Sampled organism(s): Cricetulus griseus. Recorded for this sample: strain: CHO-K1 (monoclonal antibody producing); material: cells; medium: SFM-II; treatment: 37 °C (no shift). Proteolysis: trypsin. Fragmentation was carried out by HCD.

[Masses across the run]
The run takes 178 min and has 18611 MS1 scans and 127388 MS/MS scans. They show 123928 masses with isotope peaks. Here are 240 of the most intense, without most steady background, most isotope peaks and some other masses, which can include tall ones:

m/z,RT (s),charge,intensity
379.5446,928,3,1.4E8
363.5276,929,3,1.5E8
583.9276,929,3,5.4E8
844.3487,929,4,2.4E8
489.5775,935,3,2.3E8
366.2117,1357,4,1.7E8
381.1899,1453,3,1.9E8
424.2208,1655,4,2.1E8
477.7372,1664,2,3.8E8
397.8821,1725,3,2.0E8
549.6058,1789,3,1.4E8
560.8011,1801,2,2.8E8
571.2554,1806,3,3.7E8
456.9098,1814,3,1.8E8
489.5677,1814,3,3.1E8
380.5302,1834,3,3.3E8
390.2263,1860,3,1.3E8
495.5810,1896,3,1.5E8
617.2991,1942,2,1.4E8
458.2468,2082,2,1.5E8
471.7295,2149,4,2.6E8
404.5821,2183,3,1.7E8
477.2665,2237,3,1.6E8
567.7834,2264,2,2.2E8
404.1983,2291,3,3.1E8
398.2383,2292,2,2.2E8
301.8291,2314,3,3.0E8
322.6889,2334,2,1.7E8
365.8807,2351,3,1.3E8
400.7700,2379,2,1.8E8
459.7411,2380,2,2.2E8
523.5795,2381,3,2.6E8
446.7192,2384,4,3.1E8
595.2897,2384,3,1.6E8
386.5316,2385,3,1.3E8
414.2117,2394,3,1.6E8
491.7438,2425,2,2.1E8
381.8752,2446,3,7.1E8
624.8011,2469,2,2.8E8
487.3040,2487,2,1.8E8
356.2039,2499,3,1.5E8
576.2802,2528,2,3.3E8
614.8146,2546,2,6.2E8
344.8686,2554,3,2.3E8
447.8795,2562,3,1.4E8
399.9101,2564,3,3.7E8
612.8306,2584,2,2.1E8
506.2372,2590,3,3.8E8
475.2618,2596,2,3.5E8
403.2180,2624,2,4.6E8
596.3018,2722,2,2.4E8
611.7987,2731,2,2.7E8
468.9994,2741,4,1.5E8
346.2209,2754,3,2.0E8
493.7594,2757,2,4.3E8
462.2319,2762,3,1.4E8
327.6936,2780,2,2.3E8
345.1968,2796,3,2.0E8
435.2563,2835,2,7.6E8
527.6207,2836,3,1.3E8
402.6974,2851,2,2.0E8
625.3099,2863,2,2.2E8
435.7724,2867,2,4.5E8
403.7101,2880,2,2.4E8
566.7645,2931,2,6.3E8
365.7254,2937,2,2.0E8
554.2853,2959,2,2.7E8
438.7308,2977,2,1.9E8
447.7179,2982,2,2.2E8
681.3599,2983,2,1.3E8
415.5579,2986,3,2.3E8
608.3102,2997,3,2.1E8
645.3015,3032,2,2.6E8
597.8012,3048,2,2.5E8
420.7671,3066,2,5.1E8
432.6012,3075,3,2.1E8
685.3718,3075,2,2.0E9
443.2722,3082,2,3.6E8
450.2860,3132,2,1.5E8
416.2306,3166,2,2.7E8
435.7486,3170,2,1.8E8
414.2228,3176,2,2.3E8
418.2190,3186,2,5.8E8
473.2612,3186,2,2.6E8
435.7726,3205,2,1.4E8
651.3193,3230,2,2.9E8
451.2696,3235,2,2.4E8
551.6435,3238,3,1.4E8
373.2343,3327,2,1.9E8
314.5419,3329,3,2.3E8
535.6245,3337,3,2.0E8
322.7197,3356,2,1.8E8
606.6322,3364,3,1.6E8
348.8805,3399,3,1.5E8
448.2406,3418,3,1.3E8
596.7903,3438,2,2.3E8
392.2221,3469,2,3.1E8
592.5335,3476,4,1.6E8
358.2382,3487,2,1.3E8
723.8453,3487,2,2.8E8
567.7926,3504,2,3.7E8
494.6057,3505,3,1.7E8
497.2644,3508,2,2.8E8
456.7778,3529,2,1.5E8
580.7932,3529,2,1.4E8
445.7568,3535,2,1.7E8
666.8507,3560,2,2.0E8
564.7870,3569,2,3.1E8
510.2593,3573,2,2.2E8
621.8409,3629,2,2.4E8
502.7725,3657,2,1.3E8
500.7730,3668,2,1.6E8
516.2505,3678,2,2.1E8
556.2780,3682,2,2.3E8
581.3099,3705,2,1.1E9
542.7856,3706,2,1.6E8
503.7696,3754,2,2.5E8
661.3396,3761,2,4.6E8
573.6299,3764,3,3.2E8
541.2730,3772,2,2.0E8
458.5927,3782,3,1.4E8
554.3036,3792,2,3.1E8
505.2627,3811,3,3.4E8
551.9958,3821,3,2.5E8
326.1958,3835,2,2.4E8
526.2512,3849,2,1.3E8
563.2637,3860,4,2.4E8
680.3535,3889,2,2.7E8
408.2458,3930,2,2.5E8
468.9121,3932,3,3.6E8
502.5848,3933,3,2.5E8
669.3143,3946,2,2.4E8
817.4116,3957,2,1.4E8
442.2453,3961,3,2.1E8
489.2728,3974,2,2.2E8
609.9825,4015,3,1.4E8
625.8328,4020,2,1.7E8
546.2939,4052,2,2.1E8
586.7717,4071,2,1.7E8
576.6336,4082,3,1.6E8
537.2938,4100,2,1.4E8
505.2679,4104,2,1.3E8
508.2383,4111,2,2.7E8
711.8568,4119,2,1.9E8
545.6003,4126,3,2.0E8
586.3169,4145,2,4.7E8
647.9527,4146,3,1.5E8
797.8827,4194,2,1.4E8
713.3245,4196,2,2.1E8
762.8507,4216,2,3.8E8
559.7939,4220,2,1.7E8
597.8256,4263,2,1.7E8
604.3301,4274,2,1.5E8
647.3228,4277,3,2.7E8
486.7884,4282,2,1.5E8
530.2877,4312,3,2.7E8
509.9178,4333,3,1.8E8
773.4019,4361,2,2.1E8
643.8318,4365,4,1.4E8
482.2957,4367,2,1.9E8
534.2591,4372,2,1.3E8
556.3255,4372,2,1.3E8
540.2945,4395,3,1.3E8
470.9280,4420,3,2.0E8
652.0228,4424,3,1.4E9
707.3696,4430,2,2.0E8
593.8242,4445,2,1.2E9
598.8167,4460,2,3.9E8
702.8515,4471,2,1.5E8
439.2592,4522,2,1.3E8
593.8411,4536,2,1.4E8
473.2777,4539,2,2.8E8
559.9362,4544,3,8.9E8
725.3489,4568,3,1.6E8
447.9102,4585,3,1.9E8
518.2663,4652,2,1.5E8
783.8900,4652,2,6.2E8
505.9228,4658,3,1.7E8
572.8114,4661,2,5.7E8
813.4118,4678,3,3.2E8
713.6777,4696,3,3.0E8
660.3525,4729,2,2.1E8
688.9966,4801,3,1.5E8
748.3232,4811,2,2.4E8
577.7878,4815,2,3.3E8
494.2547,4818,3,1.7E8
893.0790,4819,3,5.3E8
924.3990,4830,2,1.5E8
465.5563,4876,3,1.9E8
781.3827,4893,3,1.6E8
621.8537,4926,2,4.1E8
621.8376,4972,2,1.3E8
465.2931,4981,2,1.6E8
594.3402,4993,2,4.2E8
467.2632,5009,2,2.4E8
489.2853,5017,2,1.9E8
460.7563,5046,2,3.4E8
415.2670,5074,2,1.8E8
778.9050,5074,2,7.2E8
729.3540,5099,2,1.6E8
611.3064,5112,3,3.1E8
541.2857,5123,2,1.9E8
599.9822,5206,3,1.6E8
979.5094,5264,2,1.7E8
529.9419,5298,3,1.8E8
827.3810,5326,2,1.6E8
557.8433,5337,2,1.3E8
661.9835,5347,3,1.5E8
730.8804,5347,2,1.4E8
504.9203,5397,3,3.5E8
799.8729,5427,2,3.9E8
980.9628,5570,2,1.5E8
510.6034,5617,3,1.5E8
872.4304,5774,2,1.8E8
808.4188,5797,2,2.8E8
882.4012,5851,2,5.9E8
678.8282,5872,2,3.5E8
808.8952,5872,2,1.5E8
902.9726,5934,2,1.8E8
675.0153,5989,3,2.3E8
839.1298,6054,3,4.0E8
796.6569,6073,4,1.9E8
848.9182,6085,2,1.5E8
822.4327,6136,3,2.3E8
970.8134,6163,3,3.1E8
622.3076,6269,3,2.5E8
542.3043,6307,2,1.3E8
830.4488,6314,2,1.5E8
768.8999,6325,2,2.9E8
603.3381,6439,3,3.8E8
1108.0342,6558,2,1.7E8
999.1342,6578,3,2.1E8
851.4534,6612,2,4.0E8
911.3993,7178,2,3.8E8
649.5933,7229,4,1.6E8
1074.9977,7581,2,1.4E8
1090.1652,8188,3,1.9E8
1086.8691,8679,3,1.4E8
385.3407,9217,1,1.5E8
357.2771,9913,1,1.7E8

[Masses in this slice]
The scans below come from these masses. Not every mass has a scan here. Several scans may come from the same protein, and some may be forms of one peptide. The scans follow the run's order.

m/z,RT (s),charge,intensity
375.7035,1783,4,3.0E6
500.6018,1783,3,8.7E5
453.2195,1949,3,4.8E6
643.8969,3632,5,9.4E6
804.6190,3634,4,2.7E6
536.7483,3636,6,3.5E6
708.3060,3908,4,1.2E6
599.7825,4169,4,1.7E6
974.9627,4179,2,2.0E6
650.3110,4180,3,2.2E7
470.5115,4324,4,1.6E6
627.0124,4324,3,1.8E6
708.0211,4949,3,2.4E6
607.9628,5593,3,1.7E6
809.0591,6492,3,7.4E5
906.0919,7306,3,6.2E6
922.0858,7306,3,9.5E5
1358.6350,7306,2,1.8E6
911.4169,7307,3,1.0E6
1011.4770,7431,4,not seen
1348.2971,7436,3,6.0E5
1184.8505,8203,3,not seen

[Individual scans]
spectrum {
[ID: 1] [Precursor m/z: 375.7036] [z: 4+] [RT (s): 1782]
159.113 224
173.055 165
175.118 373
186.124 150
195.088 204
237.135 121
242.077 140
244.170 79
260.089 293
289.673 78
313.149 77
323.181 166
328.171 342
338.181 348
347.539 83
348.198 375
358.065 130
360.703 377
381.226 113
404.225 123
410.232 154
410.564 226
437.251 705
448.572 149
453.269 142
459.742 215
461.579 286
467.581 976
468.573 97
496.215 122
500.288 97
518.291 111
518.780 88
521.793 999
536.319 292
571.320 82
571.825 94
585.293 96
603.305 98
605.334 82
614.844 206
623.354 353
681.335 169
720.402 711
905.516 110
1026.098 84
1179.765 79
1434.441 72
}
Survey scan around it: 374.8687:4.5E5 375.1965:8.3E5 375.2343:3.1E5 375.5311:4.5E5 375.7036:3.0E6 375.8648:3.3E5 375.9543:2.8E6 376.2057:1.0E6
Ion assignments:
m/z 175.118: y1
m/z 338.181: y2
m/z 437.251: y3
m/z 536.319: y4
m/z 623.354: y5
m/z 720.402: y6
m/z 360.703: y6(2+)
m/z 905.516: y8
m/z 453.269: y8(2+)
m/z 521.793: y9(2+)
m/z 348.198: y9(3+)
m/z 571.320: y10(2+)
m/z 381.226: y10(3+)
m/z 614.844: y11(2+)
m/z 410.232: y11(3+)
m/z 448.572: y12(3+)
m/z 467.581: y13(3+)
m/z 605.334: y5-H2O
m/z 173.055: internal GD
m/z 186.124: internal GK
m/z 195.088: internal HG
m/z 237.135: internal VH
m/z 242.077: internal GDS-H2O
m/z 260.089: internal GDS
m/z 323.181: internal HGK
m/z 410.564: y11(3+) isotope
m/z 571.825: y10(2+) isotope
Interpretation: VGDSVHGKPSVVYR
Confidence in the match: 0.99

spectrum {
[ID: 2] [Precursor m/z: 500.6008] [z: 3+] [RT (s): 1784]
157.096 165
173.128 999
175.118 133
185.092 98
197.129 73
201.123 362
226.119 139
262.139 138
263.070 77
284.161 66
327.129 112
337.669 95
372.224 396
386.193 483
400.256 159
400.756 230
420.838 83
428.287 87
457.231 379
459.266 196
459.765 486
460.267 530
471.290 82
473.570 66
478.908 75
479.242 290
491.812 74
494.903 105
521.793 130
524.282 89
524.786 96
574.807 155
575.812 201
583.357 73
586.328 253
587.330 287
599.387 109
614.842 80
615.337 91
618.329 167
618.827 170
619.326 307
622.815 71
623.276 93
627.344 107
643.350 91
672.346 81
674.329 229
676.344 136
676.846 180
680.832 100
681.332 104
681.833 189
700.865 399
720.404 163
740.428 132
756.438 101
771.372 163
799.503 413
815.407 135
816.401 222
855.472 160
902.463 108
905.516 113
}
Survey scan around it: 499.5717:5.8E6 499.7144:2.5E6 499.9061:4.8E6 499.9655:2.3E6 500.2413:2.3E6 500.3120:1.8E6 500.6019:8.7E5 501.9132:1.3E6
The same neutral mass as scan 1, in a different charge state and at about the same time. Recurring here: scan 1's y1, y6, y8, y9(2+) and y11(2+).
Ion assignments:
m/z 175.118: y1
m/z 720.404: y6
m/z 905.516: y8
m/z 521.793: y9(2+)
m/z 614.842: y11(2+)
m/z 672.346: y12(2+)
m/z 700.865: y13(2+)
m/z 157.096: b2
Interpretation: VGDSVHGKPSVVYR
Confidence in the match: 0.90
Likely interfering peptide: TVTVKVPQK, charge 2, m/z 500.31; its peaks: b2 201.123, y3 372.224, y4 471.290, y5 599.387, y7 799.503

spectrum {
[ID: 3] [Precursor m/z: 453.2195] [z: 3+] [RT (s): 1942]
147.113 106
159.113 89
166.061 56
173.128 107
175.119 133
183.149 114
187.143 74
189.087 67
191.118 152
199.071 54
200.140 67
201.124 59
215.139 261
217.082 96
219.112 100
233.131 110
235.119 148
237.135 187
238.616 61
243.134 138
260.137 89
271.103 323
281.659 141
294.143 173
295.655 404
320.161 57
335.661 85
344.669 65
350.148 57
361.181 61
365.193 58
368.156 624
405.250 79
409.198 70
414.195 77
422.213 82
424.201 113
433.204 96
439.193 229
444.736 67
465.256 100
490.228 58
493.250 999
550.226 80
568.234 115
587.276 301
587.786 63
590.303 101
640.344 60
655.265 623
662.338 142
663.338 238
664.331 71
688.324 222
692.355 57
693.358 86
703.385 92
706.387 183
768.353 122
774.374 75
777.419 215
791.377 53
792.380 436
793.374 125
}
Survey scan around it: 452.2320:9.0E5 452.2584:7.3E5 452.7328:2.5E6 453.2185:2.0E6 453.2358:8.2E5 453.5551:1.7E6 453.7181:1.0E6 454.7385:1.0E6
Ion assignments:
m/z 271.103: y2
m/z 368.156: y3
m/z 439.193: y4
m/z 568.234: y5
m/z 655.265: y6
m/z 768.353: y7
m/z 433.204: y8(2+)
m/z 237.135: b2
m/z 365.193: b3
m/z 422.213: b4
m/z 493.250: b5
m/z 590.303: b6
m/z 295.655: b6(2+)
m/z 703.385: b7
m/z 350.148: y3-H2O
m/z 550.226: y5-H2O
m/z 424.201: y8-H2O(2+)
m/z 238.616: b5-NH3(2+)
m/z 465.256: a5
m/z 173.128: internal LS-CO
m/z 189.087: internal SE-CO
m/z 199.071: internal SE-H2O
m/z 201.124: internal LS
m/z 217.082: internal SE
m/z 235.119: internal PH
Interpretation: VHQGAPLSEAPHD
Confidence in the match: 0.99

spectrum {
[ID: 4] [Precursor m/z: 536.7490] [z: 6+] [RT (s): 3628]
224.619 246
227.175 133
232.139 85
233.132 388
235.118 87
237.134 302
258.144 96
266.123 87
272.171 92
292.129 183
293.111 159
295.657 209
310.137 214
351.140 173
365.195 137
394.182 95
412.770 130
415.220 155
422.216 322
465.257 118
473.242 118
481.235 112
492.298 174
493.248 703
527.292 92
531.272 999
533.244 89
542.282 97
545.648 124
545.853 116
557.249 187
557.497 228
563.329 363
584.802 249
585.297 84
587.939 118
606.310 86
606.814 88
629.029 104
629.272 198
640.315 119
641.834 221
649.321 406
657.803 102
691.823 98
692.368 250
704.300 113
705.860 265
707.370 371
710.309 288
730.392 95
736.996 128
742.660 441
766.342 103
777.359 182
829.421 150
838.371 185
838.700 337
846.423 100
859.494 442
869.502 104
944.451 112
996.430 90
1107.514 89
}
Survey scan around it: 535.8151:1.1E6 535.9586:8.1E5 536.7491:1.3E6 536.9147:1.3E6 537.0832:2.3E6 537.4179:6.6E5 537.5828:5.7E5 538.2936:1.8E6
Relative to scan 3, this peptide measures about 1857.81 Da heavier. Recurring here: scan 3's b2, b3, b4, b5 and b6(2+).
Ion assignments:
m/z 232.139: y2
m/z 492.298: y4
m/z 563.329: y5
m/z 692.368: y6
m/z 829.421: y7
m/z 415.220: y7(2+)
m/z 944.451: y8
m/z 1107.514: y9
m/z 691.823: y11(2+)
m/z 777.359: y13(2+)
m/z 587.939: y15(3+)
m/z 996.430: y17(2+)
m/z 710.309: y18(3+)
m/z 742.660: y19(3+)
m/z 766.342: y20(3+)
m/z 838.371: y22(3+)
m/z 237.134: b2
m/z 365.195: b3
m/z 422.216: b4
m/z 493.248: b5
m/z 295.657: b6(2+)
m/z 465.257: a5
m/z 266.123: internal AHG
m/z 394.182: internal HQGA
m/z 838.700: y22(3+) isotope
Interpretation: VHQGAPLSEAPHDDAHGNFQYDHEAFLGR
Confidence in the match: 0.99

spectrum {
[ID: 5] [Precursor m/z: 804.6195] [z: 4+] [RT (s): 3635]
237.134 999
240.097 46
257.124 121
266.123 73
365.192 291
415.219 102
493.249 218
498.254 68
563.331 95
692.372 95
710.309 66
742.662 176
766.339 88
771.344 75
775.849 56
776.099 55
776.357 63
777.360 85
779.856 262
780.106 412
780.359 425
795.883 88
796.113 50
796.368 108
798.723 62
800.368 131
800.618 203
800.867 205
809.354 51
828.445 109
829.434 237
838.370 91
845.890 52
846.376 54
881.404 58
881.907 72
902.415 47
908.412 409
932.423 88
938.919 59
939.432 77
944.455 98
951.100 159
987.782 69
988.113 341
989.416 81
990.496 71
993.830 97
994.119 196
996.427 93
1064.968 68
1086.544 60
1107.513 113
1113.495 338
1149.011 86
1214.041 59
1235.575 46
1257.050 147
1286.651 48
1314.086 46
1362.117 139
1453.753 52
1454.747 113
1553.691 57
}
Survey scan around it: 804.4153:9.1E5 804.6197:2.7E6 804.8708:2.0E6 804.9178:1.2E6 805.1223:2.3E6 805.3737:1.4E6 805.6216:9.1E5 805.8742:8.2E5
The same neutral mass as scan 4, in a different charge state and at about the same time. Shared peaks include scan 4's y8, y9, y13(2+), y17(2+), y18(3+), y19(3+), y20(3+) and y22(3+).
Ion assignments:
m/z 563.331: y5
m/z 692.372: y6
m/z 829.434: y7
m/z 415.219: y7(2+)
m/z 944.455: y8
m/z 1107.513: y9
m/z 1235.575: y10
m/z 1553.691: y13
m/z 777.360: y13(2+)
m/z 845.890: y14(2+)
m/z 881.404: y15(2+)
m/z 938.919: y16(2+)
m/z 996.427: y17(2+)
m/z 1064.968: y18(2+)
m/z 710.309: y18(3+)
m/z 1113.495: y19(2+)
m/z 742.662: y19(3+)
m/z 1149.011: y20(2+)
m/z 766.339: y20(3+)
m/z 809.354: y21(3+)
m/z 1257.050: y22(2+)
m/z 838.370: y22(3+)
m/z 1362.117: y24(2+)
m/z 908.412: y24(3+)
m/z 951.100: y26(3+)
m/z 779.856: y28(4+)
m/z 237.134: b2
m/z 365.192: b3
m/z 493.249: b5
m/z 990.496: b10
m/z 800.368: precursor-NH3(4+)
m/z 257.124: internal QGA
m/z 266.123: internal HQ
m/z 498.254: internal PLSEA
m/z 780.106: y28(4+) isotope
m/z 780.359: y28(4+) 2nd isotope
m/z 800.618: precursor-NH3(4+) isotope
m/z 800.867: precursor-NH3(4+) 2nd isotope
m/z 881.907: y15(2+) isotope
Interpretation: VHQGAPLSEAPHDDAHGNFQYDHEAFLGR
Confidence in the match: 0.99

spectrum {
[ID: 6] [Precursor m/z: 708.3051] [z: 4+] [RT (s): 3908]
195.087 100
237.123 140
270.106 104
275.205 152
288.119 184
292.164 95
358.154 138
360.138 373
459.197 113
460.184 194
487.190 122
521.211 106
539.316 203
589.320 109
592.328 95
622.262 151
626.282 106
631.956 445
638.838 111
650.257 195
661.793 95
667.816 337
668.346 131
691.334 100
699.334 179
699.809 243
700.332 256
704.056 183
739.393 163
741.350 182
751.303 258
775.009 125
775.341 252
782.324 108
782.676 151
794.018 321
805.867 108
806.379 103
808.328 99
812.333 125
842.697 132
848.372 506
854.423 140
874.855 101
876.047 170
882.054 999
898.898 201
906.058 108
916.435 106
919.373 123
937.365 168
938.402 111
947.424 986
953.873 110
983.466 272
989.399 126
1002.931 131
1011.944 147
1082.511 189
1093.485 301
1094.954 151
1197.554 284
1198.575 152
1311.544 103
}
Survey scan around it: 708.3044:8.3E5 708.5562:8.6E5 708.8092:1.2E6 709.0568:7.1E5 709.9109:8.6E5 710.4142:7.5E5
Ion assignments:
m/z 275.205: y2
m/z 539.316: y4
m/z 739.393: y6
m/z 854.423: y7
m/z 983.466: y8
m/z 1197.554: y10
m/z 667.816: y11(2+)
m/z 741.350: y12(2+)
m/z 805.867: y13(2+)
m/z 898.898: y15(2+)
m/z 947.424: y16(2+)
m/z 631.956: y16(3+)
m/z 1011.944: y17(2+)
m/z 1093.485: y18(2+)
m/z 775.009: y19(3+)
m/z 794.018: y20(3+)
m/z 848.372: y21(3+)
m/z 882.054: y22(3+)
m/z 661.793: y22(4+)
m/z 288.119: b3
m/z 808.328: b7
m/z 937.365: b8
m/z 874.855: b15(2+)
m/z 1002.931: y17-H2O(2+)
m/z 270.106: b3-H2O
m/z 919.373: b8-H2O
m/z 460.184: b8-H2O(2+)
m/z 704.056: precursor-NH3(4+)
m/z 195.087: internal GH
m/z 292.164: internal YK
m/z 358.154: internal YGH
m/z 459.197: internal TYGH
m/z 487.190: internal GHYE
m/z 521.211: internal YGHY
m/z 775.341: y19(3+) isotope
Interpretation: N(deam)ATYGHYEPGEEFHDVEDAETYKK
Confidence in the match: 0.95

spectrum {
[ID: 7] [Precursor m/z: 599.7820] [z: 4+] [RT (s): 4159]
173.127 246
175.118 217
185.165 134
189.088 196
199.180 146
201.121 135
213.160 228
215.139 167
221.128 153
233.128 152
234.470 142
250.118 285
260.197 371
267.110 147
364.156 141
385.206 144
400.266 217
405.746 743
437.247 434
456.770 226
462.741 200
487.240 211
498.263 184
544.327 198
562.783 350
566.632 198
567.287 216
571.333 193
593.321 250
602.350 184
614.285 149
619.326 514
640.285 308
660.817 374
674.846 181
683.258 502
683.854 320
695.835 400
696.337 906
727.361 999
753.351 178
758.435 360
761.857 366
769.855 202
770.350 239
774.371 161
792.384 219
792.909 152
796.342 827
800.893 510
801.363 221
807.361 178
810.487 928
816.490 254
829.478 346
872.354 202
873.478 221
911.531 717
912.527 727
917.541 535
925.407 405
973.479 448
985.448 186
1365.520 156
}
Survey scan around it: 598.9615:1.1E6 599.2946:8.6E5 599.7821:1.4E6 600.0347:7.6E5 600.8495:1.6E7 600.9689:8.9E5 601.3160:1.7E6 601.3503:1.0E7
Ion assignments: no ion series assigned
Interpretation: none found

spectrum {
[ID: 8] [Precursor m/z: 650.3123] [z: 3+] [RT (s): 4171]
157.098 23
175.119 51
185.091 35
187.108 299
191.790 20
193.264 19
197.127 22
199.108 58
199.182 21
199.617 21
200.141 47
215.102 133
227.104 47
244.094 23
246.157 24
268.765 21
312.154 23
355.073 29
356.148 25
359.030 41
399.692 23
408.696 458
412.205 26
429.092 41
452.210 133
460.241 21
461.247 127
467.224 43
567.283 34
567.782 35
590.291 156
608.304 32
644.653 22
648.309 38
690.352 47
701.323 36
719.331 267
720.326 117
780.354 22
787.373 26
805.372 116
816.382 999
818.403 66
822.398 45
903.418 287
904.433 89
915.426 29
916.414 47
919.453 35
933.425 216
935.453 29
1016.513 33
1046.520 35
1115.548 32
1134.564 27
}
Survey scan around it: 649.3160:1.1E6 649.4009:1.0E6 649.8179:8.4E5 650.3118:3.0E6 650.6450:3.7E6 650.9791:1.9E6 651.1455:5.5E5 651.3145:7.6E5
Ion assignments:
m/z 175.119: y1
m/z 246.157: y2
m/z 461.247: y4
m/z 590.291: y5
m/z 719.331: y6
m/z 816.382: y7
m/z 408.696: y7(2+)
m/z 903.418: y8
m/z 452.210: y8(2+)
m/z 1016.513: y9
m/z 215.102: b2
m/z 690.352: b6
m/z 805.372: b7
m/z 933.425: b8
m/z 467.224: b8(2+)
m/z 1046.520: b9
m/z 567.283: b10(2+)
m/z 701.323: y6-H2O
m/z 399.692: y7-H2O(2+)
m/z 199.108: b4-NH3(2+)
m/z 787.373: b7-H2O
m/z 915.426: b8-H2O
m/z 916.414: b8-NH3
m/z 1115.548: b10-H2O
m/z 187.108: a2
m/z 157.098: internal SP-CO
m/z 185.091: internal SP
m/z 200.141: internal AK
m/z 227.104: internal PE
m/z 244.094: internal DQ
m/z 356.148: internal PEE
m/z 567.782: b10(2+) isotope
Interpretation: DVAKEFDQLSPEESQAR
Confidence in the match: 0.99

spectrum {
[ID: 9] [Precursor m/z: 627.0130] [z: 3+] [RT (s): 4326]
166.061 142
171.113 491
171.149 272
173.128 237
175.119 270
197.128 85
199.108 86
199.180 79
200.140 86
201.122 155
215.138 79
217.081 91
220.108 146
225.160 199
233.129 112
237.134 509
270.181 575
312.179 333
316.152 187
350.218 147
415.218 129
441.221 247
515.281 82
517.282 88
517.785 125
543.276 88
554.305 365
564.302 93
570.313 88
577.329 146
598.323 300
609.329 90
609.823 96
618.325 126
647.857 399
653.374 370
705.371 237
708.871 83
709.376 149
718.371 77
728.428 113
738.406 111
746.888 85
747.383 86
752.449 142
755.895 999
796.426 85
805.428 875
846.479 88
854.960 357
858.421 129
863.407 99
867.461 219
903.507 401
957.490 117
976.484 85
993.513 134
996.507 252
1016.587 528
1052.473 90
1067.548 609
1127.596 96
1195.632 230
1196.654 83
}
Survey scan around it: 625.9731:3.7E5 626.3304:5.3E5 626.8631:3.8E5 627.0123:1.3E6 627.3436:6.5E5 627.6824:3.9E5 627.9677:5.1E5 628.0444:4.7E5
Ion assignments:
m/z 175.119: y1
m/z 312.179: y2
m/z 441.221: y3
m/z 554.305: y4
m/z 653.374: y5
m/z 752.449: y6
m/z 867.461: y7
m/z 996.507: y8
m/z 1067.548: y9
m/z 1195.632: y10
m/z 598.323: y10(2+)
m/z 647.857: y11(2+)
m/z 705.371: y12(2+)
m/z 755.895: y13(2+)
m/z 805.428: y14(2+)
m/z 854.960: y15(2+)
m/z 570.313: y15(3+)
m/z 171.113: b2
m/z 270.181: b3
m/z 1127.596: b11
m/z 564.302: b11(2+)
m/z 746.888: y13-H2O(2+)
m/z 747.383: y13-NH3(2+)
m/z 796.426: y14-H2O(2+)
m/z 173.128: internal VT-CO
m/z 200.140: internal KA
m/z 201.122: internal VT
m/z 217.081: internal TD
m/z 316.152: internal VTD
m/z 415.218: internal VVTD
Interpretation: GLVVTDVKAEDVVLEHR
Confidence in the match: 0.99

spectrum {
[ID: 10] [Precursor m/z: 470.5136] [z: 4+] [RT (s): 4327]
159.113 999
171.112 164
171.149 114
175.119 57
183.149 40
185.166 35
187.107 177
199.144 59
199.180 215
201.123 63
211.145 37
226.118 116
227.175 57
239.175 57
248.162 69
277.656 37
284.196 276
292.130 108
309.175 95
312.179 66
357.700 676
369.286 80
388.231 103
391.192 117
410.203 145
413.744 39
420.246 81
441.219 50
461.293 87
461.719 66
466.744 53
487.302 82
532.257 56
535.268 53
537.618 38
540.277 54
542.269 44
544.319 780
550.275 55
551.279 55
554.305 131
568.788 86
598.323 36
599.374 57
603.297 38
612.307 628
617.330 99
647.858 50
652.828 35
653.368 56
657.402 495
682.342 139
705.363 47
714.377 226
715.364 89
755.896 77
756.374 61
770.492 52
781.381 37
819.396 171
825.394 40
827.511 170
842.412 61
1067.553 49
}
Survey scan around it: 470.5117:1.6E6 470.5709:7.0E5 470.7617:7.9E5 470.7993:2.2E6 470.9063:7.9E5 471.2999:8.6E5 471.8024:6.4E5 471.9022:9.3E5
Same neutral mass as scan 9, at another charge and at about the same time. Recurring here: scan 9's y3, y4, y5, y9, y10(2+), y11(2+), y12(2+) and y13(2+).
Ion assignments:
m/z 175.119: y1
m/z 312.179: y2
m/z 441.219: y3
m/z 554.305: y4
m/z 277.656: y4(2+)
m/z 653.368: y5
m/z 1067.553: y9
m/z 598.323: y10(2+)
m/z 647.858: y11(2+)
m/z 705.363: y12(2+)
m/z 755.896: y13(2+)
m/z 171.112: b2
Interpretation: GLVVTDVKAEDVVLEHR
Confidence in the match: 0.90
Likely interfering peptide: SVSGFLHFDTATK, charge 3, m/z 470.57; its peaks: b2 187.107, y2 248.162, y4 420.246, y5 535.268, y6 682.342, y7 819.396

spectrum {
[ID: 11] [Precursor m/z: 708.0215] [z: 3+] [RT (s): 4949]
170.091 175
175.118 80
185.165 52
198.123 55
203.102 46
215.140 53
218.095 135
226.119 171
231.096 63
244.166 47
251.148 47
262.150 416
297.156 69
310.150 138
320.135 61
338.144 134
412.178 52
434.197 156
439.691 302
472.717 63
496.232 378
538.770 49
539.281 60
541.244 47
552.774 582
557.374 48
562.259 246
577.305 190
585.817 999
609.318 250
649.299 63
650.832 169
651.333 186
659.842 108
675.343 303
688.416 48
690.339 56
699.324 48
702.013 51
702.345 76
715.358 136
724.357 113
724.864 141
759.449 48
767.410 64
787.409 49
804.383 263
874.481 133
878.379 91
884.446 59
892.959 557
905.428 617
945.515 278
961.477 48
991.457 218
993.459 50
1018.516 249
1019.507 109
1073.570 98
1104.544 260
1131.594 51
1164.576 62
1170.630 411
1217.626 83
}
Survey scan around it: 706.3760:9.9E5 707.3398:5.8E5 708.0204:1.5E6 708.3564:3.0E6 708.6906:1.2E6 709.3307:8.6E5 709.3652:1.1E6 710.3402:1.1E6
Ion assignments:
m/z 175.118: y1
m/z 262.150: y2
m/z 434.197: y4
m/z 562.259: y5
m/z 675.343: y6
m/z 804.383: y7
m/z 905.428: y8
m/z 1018.516: y9
m/z 1131.594: y10
m/z 892.959: y16(2+)
m/z 961.477: y17(2+)
m/z 338.144: b3
m/z 878.379: b8
m/z 439.691: b8(2+)
m/z 991.457: b9
m/z 496.232: b9(2+)
m/z 1104.544: b10
m/z 552.774: b10(2+)
m/z 1217.626: b11
m/z 609.318: b11(2+)
m/z 659.842: b12(2+)
m/z 724.357: b13(2+)
m/z 884.446: y16-NH3(2+)
m/z 320.135: b3-H2O
m/z 650.832: b12-H2O(2+)
m/z 651.333: b12-NH3(2+)
m/z 715.358: b13-H2O(2+)
m/z 310.150: a3
m/z 702.013: precursor-H2O(3+)
m/z 702.345: precursor-NH3(3+)
m/z 203.102: internal TE-CO
m/z 215.140: internal LT
m/z 231.096: internal TE
m/z 724.864: b13(2+) isotope
Interpretation: (ac)-ASHPDRGDILLTELQGDSR
Confidence in the match: 0.99

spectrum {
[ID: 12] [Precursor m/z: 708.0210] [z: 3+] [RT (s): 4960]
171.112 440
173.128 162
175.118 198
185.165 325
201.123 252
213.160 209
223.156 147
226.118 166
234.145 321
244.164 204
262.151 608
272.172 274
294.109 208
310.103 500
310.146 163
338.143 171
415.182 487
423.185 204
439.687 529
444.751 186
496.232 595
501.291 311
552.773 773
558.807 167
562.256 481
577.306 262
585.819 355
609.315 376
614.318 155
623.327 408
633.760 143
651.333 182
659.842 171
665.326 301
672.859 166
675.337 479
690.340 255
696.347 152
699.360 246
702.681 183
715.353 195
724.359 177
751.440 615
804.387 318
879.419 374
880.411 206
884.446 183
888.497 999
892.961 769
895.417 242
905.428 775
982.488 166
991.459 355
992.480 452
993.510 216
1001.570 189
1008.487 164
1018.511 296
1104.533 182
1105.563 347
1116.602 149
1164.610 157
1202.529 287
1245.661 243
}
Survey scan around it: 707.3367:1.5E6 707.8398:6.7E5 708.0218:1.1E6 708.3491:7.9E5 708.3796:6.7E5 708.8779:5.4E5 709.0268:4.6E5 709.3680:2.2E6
The same precursor as scan 11 and at about the same time. The peaks in common include scan 11's y1, y2, y5, y6, y7, y8, y9 and y16(2+).
Ion assignments:
m/z 175.118: y1
m/z 262.151: y2
m/z 562.256: y5
m/z 675.337: y6
m/z 804.387: y7
m/z 905.428: y8
m/z 1018.511: y9
m/z 892.961: y16(2+)
m/z 338.143: b3
m/z 439.687: b8(2+)
m/z 991.459: b9
m/z 496.232: b9(2+)
m/z 1104.533: b10
m/z 552.773: b10(2+)
m/z 609.315: b11(2+)
m/z 659.842: b12(2+)
m/z 724.359: b13(2+)
m/z 884.446: y16-NH3(2+)
m/z 651.333: b12-NH3(2+)
m/z 715.353: b13-H2O(2+)
m/z 310.146: a3
Interpretation: (ac)-ASHPDRGDILLTELQGDSR
Confidence in the match: 0.99
Likely interfering peptide: AVEDIHGLFSLSK, charge 2, m/z 708.38; its peaks: b2 171.112, y2 234.145, b4 415.182, b6 665.326, y9 1001.570, y10 1116.602

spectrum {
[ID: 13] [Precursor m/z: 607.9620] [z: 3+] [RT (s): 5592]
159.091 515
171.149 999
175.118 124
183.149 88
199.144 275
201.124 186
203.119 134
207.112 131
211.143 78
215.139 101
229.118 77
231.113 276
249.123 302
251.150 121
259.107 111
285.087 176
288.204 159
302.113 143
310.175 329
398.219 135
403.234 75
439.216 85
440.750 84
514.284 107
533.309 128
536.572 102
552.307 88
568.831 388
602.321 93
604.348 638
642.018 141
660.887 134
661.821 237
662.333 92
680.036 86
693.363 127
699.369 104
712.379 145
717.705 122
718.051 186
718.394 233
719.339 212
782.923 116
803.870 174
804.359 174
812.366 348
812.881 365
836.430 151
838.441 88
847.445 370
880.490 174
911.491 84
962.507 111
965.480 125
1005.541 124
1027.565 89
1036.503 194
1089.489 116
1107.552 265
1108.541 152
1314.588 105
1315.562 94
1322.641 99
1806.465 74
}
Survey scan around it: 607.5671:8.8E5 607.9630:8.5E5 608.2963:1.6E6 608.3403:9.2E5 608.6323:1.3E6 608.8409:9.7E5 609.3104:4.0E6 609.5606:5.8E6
Ion assignments:
m/z 310.175: y2
m/z 439.216: y3
m/z 552.307: y4
m/z 699.369: y5
m/z 836.430: y6
m/z 965.480: y7
m/z 1036.503: y8
m/z 1107.552: y9
m/z 1322.641: y11
m/z 661.821: y11(2+)
m/z 719.339: y12(2+)
m/z 812.366: y13(2+)
m/z 199.144: b2
m/z 803.870: y13-NH3(2+)
m/z 171.149: a2
m/z 398.219: internal HFL
m/z 159.091: immonium W
Interpretation: VVWDSQAAEHFLEYK
Confidence in the match: 0.99

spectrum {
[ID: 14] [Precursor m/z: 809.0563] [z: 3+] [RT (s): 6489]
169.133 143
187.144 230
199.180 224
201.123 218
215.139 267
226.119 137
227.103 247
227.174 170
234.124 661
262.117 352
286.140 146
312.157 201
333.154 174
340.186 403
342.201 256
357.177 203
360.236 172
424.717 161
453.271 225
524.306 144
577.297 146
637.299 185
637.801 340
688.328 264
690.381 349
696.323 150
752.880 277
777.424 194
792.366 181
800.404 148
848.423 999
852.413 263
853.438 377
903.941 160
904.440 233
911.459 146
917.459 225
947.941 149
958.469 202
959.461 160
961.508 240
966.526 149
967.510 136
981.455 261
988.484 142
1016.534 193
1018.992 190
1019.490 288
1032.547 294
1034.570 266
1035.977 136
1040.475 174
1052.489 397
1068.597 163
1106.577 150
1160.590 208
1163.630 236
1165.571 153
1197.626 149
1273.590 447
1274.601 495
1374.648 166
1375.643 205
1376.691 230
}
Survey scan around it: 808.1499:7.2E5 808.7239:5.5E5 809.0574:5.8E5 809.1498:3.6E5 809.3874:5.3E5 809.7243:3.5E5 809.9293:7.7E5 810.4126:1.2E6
Ion assignments: no ion series assigned
Interpretation: unknown

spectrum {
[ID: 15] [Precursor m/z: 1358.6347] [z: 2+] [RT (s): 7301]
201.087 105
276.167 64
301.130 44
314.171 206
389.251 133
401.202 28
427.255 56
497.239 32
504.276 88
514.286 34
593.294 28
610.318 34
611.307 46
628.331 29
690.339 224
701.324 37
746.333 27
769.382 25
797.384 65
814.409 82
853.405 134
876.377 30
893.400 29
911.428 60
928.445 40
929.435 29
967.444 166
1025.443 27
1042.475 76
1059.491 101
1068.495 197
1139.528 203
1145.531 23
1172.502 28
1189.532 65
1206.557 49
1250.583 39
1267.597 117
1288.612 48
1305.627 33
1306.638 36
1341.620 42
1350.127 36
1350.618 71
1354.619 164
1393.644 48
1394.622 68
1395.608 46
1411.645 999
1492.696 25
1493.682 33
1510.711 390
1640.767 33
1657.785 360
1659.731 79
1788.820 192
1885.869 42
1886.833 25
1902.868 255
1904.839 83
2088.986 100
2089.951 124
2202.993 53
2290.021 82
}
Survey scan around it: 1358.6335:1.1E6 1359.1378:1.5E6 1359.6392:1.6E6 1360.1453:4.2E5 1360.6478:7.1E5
Ion assignments:
m/z 276.167: y2
m/z 389.251: y3
m/z 504.276: y4
m/z 690.339: y6
m/z 853.405: y7
m/z 967.444: y8
m/z 1068.495: y9
m/z 1139.528: y10
m/z 1267.597: y11
m/z 1354.619: y12
m/z 1411.645: y13
m/z 1510.711: y14
m/z 1657.785: y15
m/z 1788.820: y16
m/z 1902.868: y17
m/z 2202.993: y19
m/z 2290.021: y20
m/z 201.087: b2
m/z 314.171: b3
m/z 427.255: b4
m/z 514.286: b5
m/z 628.331: b6
m/z 814.409: b7
m/z 928.445: b8
m/z 1059.491: b9
m/z 1206.557: b10
m/z 1305.627: b11
m/z 1393.644: y13-H2O
m/z 1394.622: y13-NH3
m/z 1492.696: y14-H2O
m/z 1493.682: y14-NH3
m/z 1640.767: y15-NH3
m/z 610.318: b6-H2O
m/z 611.307: b6-NH3
m/z 797.384: b7-NH3
m/z 911.428: b8-NH3
m/z 1042.475: b9-NH3
m/z 1189.532: b10-NH3
m/z 1288.612: b11-NH3
m/z 1350.127: precursor-NH3(2+)
m/z 301.130: internal NW
m/z 1306.638: b11 isotope
m/z 1350.618: precursor-NH3(2+) isotope
Interpretation: AEILSNWNMFVGSQATNYGEDLTR
Confidence in the match: 0.99

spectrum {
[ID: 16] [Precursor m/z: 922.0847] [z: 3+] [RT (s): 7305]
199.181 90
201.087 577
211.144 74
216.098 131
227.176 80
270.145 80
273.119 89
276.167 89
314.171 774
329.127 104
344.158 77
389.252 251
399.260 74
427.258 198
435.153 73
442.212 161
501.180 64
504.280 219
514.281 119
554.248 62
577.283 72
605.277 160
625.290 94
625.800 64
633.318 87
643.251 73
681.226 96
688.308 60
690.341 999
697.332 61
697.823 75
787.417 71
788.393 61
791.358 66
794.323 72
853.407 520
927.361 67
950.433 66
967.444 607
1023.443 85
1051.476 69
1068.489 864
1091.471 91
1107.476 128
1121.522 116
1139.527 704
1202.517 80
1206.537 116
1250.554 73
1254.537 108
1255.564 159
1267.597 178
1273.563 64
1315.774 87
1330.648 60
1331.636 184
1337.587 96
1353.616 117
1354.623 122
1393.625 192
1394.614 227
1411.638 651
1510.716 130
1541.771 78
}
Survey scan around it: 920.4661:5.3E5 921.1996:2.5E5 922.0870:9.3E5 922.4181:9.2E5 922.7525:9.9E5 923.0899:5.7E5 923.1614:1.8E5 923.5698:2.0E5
Compared with scan 15, the neutral mass is about 47.98 Da heavier. The peaks in common include scan 15's y7, y8, y9, y10, y11, y12, y13 and y14. Shifted by that mass: scan 15's b9 to 1107.476, b10 to 1254.537, b11 to 1353.616.
Ion assignments:
m/z 276.167: y2
m/z 389.252: y3
m/z 504.280: y4
m/z 633.318: y5
m/z 690.341: y6
m/z 853.407: y7
m/z 967.444: y8
m/z 1068.489: y9
m/z 1139.527: y10
m/z 1267.597: y11
m/z 1354.623: y12
m/z 1411.638: y13
m/z 1510.716: y14
m/z 201.087: b2
m/z 314.171: b3
m/z 427.258: b4
m/z 514.281: b5
m/z 1107.476: b9
m/z 1254.537: b10
m/z 1353.616: b11
m/z 950.433: y8-NH3
m/z 1051.476: y9-NH3
m/z 1121.522: y10-H2O
m/z 1250.554: y11-NH3
m/z 625.290: y11-H2O(2+)
m/z 1337.587: y12-NH3
m/z 1394.614: y13-NH3
m/z 697.332: y13-H2O(2+)
m/z 697.823: y13-NH3(2+)
m/z 1273.563: y22-H2O(2+)
m/z 1393.625: b12-NH3
m/z 399.260: a4
m/z 199.181: internal IL-CO
m/z 216.098: internal SQ
m/z 227.176: internal IL
m/z 273.119: internal GSQ
m/z 344.158: internal GSQA
Interpretation: AEILSNW(diox)NM(ox)FVGSQATNYGEDLTR
Confidence in the match: 0.85

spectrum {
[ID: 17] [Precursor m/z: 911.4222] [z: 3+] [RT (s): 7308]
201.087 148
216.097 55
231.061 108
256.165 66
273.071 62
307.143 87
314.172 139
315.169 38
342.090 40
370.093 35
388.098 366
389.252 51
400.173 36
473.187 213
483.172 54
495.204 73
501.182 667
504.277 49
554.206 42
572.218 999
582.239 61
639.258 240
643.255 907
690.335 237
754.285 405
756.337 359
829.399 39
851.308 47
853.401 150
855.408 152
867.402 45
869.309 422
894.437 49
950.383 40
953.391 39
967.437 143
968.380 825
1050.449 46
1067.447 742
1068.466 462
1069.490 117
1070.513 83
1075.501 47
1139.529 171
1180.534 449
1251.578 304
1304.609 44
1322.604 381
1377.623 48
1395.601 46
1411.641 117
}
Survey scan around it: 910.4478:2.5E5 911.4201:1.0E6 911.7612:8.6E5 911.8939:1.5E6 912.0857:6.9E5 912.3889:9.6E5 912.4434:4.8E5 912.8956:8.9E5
Against scan 15, the neutral mass is about 15.99 Da heavier. Shared peaks include that scan's b3, y3, y4, y6, y7, y8, y10 and y13. Moved by the same mass: scan 15's b9 to 1075.501.
Ion assignments:
m/z 389.252: y3
m/z 504.277: y4
m/z 690.335: y6
m/z 853.401: y7
m/z 967.437: y8
m/z 1139.529: y10
m/z 1411.641: y13
m/z 829.399: y15(2+)
m/z 201.087: b2
m/z 314.172: b3
m/z 1075.501: b9
m/z 1322.604: y23-NH3(2+)
m/z 1304.609: b11-NH3
Interpretation: AEILSNWNM(ox)FVGSQATNYGEDLTR
Confidence in the match: 0.90

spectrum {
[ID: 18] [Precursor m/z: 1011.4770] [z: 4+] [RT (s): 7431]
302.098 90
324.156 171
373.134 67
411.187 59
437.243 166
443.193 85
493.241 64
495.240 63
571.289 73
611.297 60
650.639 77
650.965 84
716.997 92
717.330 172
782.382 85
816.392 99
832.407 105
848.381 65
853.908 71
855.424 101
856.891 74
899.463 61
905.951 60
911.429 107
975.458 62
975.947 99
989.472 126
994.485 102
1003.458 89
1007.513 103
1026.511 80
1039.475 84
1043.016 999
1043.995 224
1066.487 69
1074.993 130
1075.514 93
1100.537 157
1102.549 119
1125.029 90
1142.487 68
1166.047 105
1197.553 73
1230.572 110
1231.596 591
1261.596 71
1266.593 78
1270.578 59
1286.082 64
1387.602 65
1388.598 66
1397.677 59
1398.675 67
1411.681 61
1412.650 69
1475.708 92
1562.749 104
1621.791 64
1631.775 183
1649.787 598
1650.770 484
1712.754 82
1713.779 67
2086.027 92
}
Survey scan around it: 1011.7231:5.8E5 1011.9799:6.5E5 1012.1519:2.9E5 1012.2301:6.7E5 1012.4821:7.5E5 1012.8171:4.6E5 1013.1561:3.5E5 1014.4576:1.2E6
Ion assignments:
m/z 1387.602: y14
m/z 1197.553: y23(2+)
m/z 302.098: b3
m/z 373.134: b4
m/z 989.472: b9
m/z 495.240: b9(2+)
m/z 1102.549: b10
m/z 1231.596: b11
m/z 1475.708: b13
m/z 1562.749: b14
m/z 1649.787: b15
m/z 2086.027: b19
m/z 1066.487: b30(3+)
m/z 1266.593: b36(3+)
m/z 1397.677: y27-H2O(2+)
m/z 1631.775: b15-H2O
m/z 816.392: b15-H2O(2+)
m/z 1621.791: a15
m/z 324.156: internal PPE
m/z 411.187: internal SPPE
m/z 437.243: internal PPEL
m/z 443.193: internal PDVM
m/z 571.289: internal PDVMK
m/z 1388.598: y14 isotope
Interpretation: ADDAFEALRIEPFSSPPELPDVMKPQDSGGSANEQAVQ
Confidence in the match: 0.90

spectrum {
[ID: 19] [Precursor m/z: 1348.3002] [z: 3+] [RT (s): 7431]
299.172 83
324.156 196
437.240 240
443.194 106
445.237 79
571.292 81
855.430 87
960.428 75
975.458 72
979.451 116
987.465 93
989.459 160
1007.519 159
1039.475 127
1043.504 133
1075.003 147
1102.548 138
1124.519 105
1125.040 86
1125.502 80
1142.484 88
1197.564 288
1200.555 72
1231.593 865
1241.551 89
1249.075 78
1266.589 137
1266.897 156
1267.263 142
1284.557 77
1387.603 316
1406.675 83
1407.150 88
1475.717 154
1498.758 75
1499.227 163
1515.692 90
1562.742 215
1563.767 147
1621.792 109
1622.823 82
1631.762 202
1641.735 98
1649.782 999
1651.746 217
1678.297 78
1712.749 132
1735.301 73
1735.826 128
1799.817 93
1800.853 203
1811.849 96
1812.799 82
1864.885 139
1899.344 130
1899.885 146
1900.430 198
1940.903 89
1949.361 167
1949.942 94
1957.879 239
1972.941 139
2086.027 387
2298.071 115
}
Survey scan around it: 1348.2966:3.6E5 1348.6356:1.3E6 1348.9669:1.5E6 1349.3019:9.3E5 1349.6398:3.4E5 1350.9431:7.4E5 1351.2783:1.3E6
Same neutral mass as scan 18, in a different charge state and at about the same time. Recurring here: scan 18's b10, b11, b13, b14, b15, b19, y14 and y23(2+).
Ion assignments:
m/z 445.237: y4
m/z 960.428: y10
m/z 1387.603: y14
m/z 1515.692: y15
m/z 1957.879: y19
m/z 979.451: y19(2+)
m/z 1197.564: y23(2+)
m/z 1406.675: y27(2+)
m/z 989.459: b9
m/z 1102.548: b10
m/z 1231.593: b11
m/z 1475.717: b13
m/z 1562.742: b14
m/z 1649.782: b15
m/z 1972.941: b18
m/z 2086.027: b19
m/z 1043.504: b19(2+)
m/z 2298.071: b21
m/z 1678.297: b32(2+)
m/z 1735.301: b33(2+)
m/z 1799.817: b34(2+)
m/z 299.172: y3-H2O
m/z 1940.903: y19-NH3
m/z 1631.762: b15-H2O
m/z 324.156: internal PPE
m/z 437.240: internal PPEL
m/z 443.194: internal PDVM
m/z 571.292: internal PDVMK
Interpretation: ADDAFEALRIEPFSSPPELPDVMKPQDSGGSANEQAVQ
Confidence in the match: 0.90

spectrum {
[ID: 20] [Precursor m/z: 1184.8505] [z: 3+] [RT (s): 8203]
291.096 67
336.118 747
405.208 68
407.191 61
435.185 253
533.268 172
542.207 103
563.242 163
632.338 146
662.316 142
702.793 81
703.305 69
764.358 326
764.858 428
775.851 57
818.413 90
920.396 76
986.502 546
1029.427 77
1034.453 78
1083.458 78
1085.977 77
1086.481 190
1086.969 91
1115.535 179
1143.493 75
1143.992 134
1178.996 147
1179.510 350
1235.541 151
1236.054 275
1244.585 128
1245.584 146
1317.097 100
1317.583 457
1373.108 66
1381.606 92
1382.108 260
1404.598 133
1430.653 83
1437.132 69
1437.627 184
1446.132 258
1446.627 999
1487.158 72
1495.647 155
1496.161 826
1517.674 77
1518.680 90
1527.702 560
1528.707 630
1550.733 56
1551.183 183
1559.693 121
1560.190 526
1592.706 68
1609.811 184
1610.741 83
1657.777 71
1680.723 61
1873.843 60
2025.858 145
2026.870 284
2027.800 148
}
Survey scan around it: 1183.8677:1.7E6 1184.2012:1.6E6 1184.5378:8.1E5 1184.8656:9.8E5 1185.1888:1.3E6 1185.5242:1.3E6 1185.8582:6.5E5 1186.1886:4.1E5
Ion assignments:
m/z 405.208: y3
m/z 533.268: y4
m/z 632.338: y5
m/z 818.413: y6
m/z 986.502: y8
m/z 1115.535: y9
m/z 1244.585: y10
m/z 1430.653: y12
m/z 1527.702: y13
m/z 764.358: y13(2+)
m/z 1143.493: y19(2+)
m/z 1178.996: y20(2+)
m/z 1235.541: y21(2+)
m/z 1317.097: y22(2+)
m/z 1381.606: y23(2+)
m/z 1446.132: y24(2+)
m/z 1495.647: y25(2+)
m/z 1559.693: y26(2+)
m/z 336.118: b3
m/z 435.185: b4
m/z 563.242: b5
m/z 662.316: b6
m/z 920.396: b8
m/z 1083.458: b9
m/z 1404.598: b12
m/z 1517.674: b13
m/z 1680.723: b14
m/z 2025.858: b17
m/z 1373.108: y23-NH3(2+)
m/z 1437.132: y24-H2O(2+)
m/z 1437.627: y24-NH3(2+)
m/z 1487.158: y25-NH3(2+)
m/z 1551.183: y26-NH3(2+)
m/z 1179.510: b10-NH3
m/z 407.191: a4
m/z 542.207: internal PGEEE
m/z 764.858: y13(2+) isotope
m/z 1143.992: y19(2+) isotope
m/z 1245.584: y10 isotope
m/z 1382.108: y23(2+) isotope
m/z 1518.680: b13 isotope
m/z 1528.707: y13 isotope
m/z 2026.870: b17 isotope
Interpretation: DGYVQVEEYIADLYSEEPGEEEPAWVQTER + a sodium ion in place of a proton (+21.982 Da) (site open)
Confidence in the match: 0.90

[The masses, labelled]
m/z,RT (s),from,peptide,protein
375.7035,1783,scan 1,VGDSVHGKPSVVYR,Rer1
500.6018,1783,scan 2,VGDSVHGKPSVVYR,Rer1
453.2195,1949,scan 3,VHQGAPLSEAPHD,Reticulocalbin-3 (A0A8C2LGE9)
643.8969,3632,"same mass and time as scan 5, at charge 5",VHQGAPLSEAPHDDAHGNFQYDHEAFLGR,Reticulocalbin-3 (A0A8C2LGE9)
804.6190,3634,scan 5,VHQGAPLSEAPHDDAHGNFQYDHEAFLGR,Reticulocalbin-3 (A0A8C2LGE9)
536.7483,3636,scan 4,VHQGAPLSEAPHDDAHGNFQYDHEAFLGR,Reticulocalbin-3 (A0A8C2LGE9)
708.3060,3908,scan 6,N(deam)ATYGHYEPGEEFHDVEDAETYKK,Reticulocalbin-3 (A0A8C2LGE9)
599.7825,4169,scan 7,no label,-
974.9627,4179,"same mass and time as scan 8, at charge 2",DVAKEFDQLSPEESQAR,Reticulocalbin-3 (A0A8C2LGE9)
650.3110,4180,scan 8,DVAKEFDQLSPEESQAR,Reticulocalbin-3 (A0A8C2LGE9)
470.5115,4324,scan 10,GLVVTDVKAEDVVLEHR,Chitinase domain-containing protein 1 (A0A061IEN5)
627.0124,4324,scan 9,GLVVTDVKAEDVVLEHR,Chitinase domain-containing protein 1 (A0A061IEN5)
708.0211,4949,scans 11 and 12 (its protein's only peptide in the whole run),(ac)-ASHPDRGDILLTELQGDSR,Pkn2 (rests on one peptide)
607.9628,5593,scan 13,VVWDSQAAEHFLEYK,Chitinase domain-containing protein 1 (A0A061IEN5)
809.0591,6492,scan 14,no label,-
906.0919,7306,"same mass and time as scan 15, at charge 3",AEILSNWNMFVGSQATNYGEDLTR,Reticulocalbin-3 (A0A8C2LGE9)
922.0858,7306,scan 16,AEILSNW(diox)NM(ox)FVGSQATNYGEDLTR,Reticulocalbin-3 (A0A8C2LGE9)
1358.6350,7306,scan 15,AEILSNWNMFVGSQATNYGEDLTR,Reticulocalbin-3 (A0A8C2LGE9)
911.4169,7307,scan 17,AEILSNWNM(ox)FVGSQATNYGEDLTR,Reticulocalbin-3 (A0A8C2LGE9)
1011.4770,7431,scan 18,ADDAFEALRIEPFSSPPELPDVMKPQDSGGSANEQAVQ,Elob
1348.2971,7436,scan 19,ADDAFEALRIEPFSSPPELPDVMKPQDSGGSANEQAVQ,Elob
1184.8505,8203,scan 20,"DGYVQVEEYIADLYSEEPGEEEPAWVQTER, carrying a sodium ion in place of a proton (+21.982 Da) at an undetermined site",Reticulocalbin-3 (A0A8C2LGE9)

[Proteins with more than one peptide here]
- Scans 3, 4, 5, 6, 8, 15, 16, 17 and 20: 6 peptides of Reticulocalbin-3 (A0A8C2LGE9). These scans cover residues 34-79, 140-163, 217-246 and 300-323 of its 328 residues.
- Scans 9, 10 and 13: 2 peptides of Chitinase domain-containing protein 1 (H671_3g9873, A0A061IEN5). These scans cover residues 66-82 and 349-363 of its 410 residues.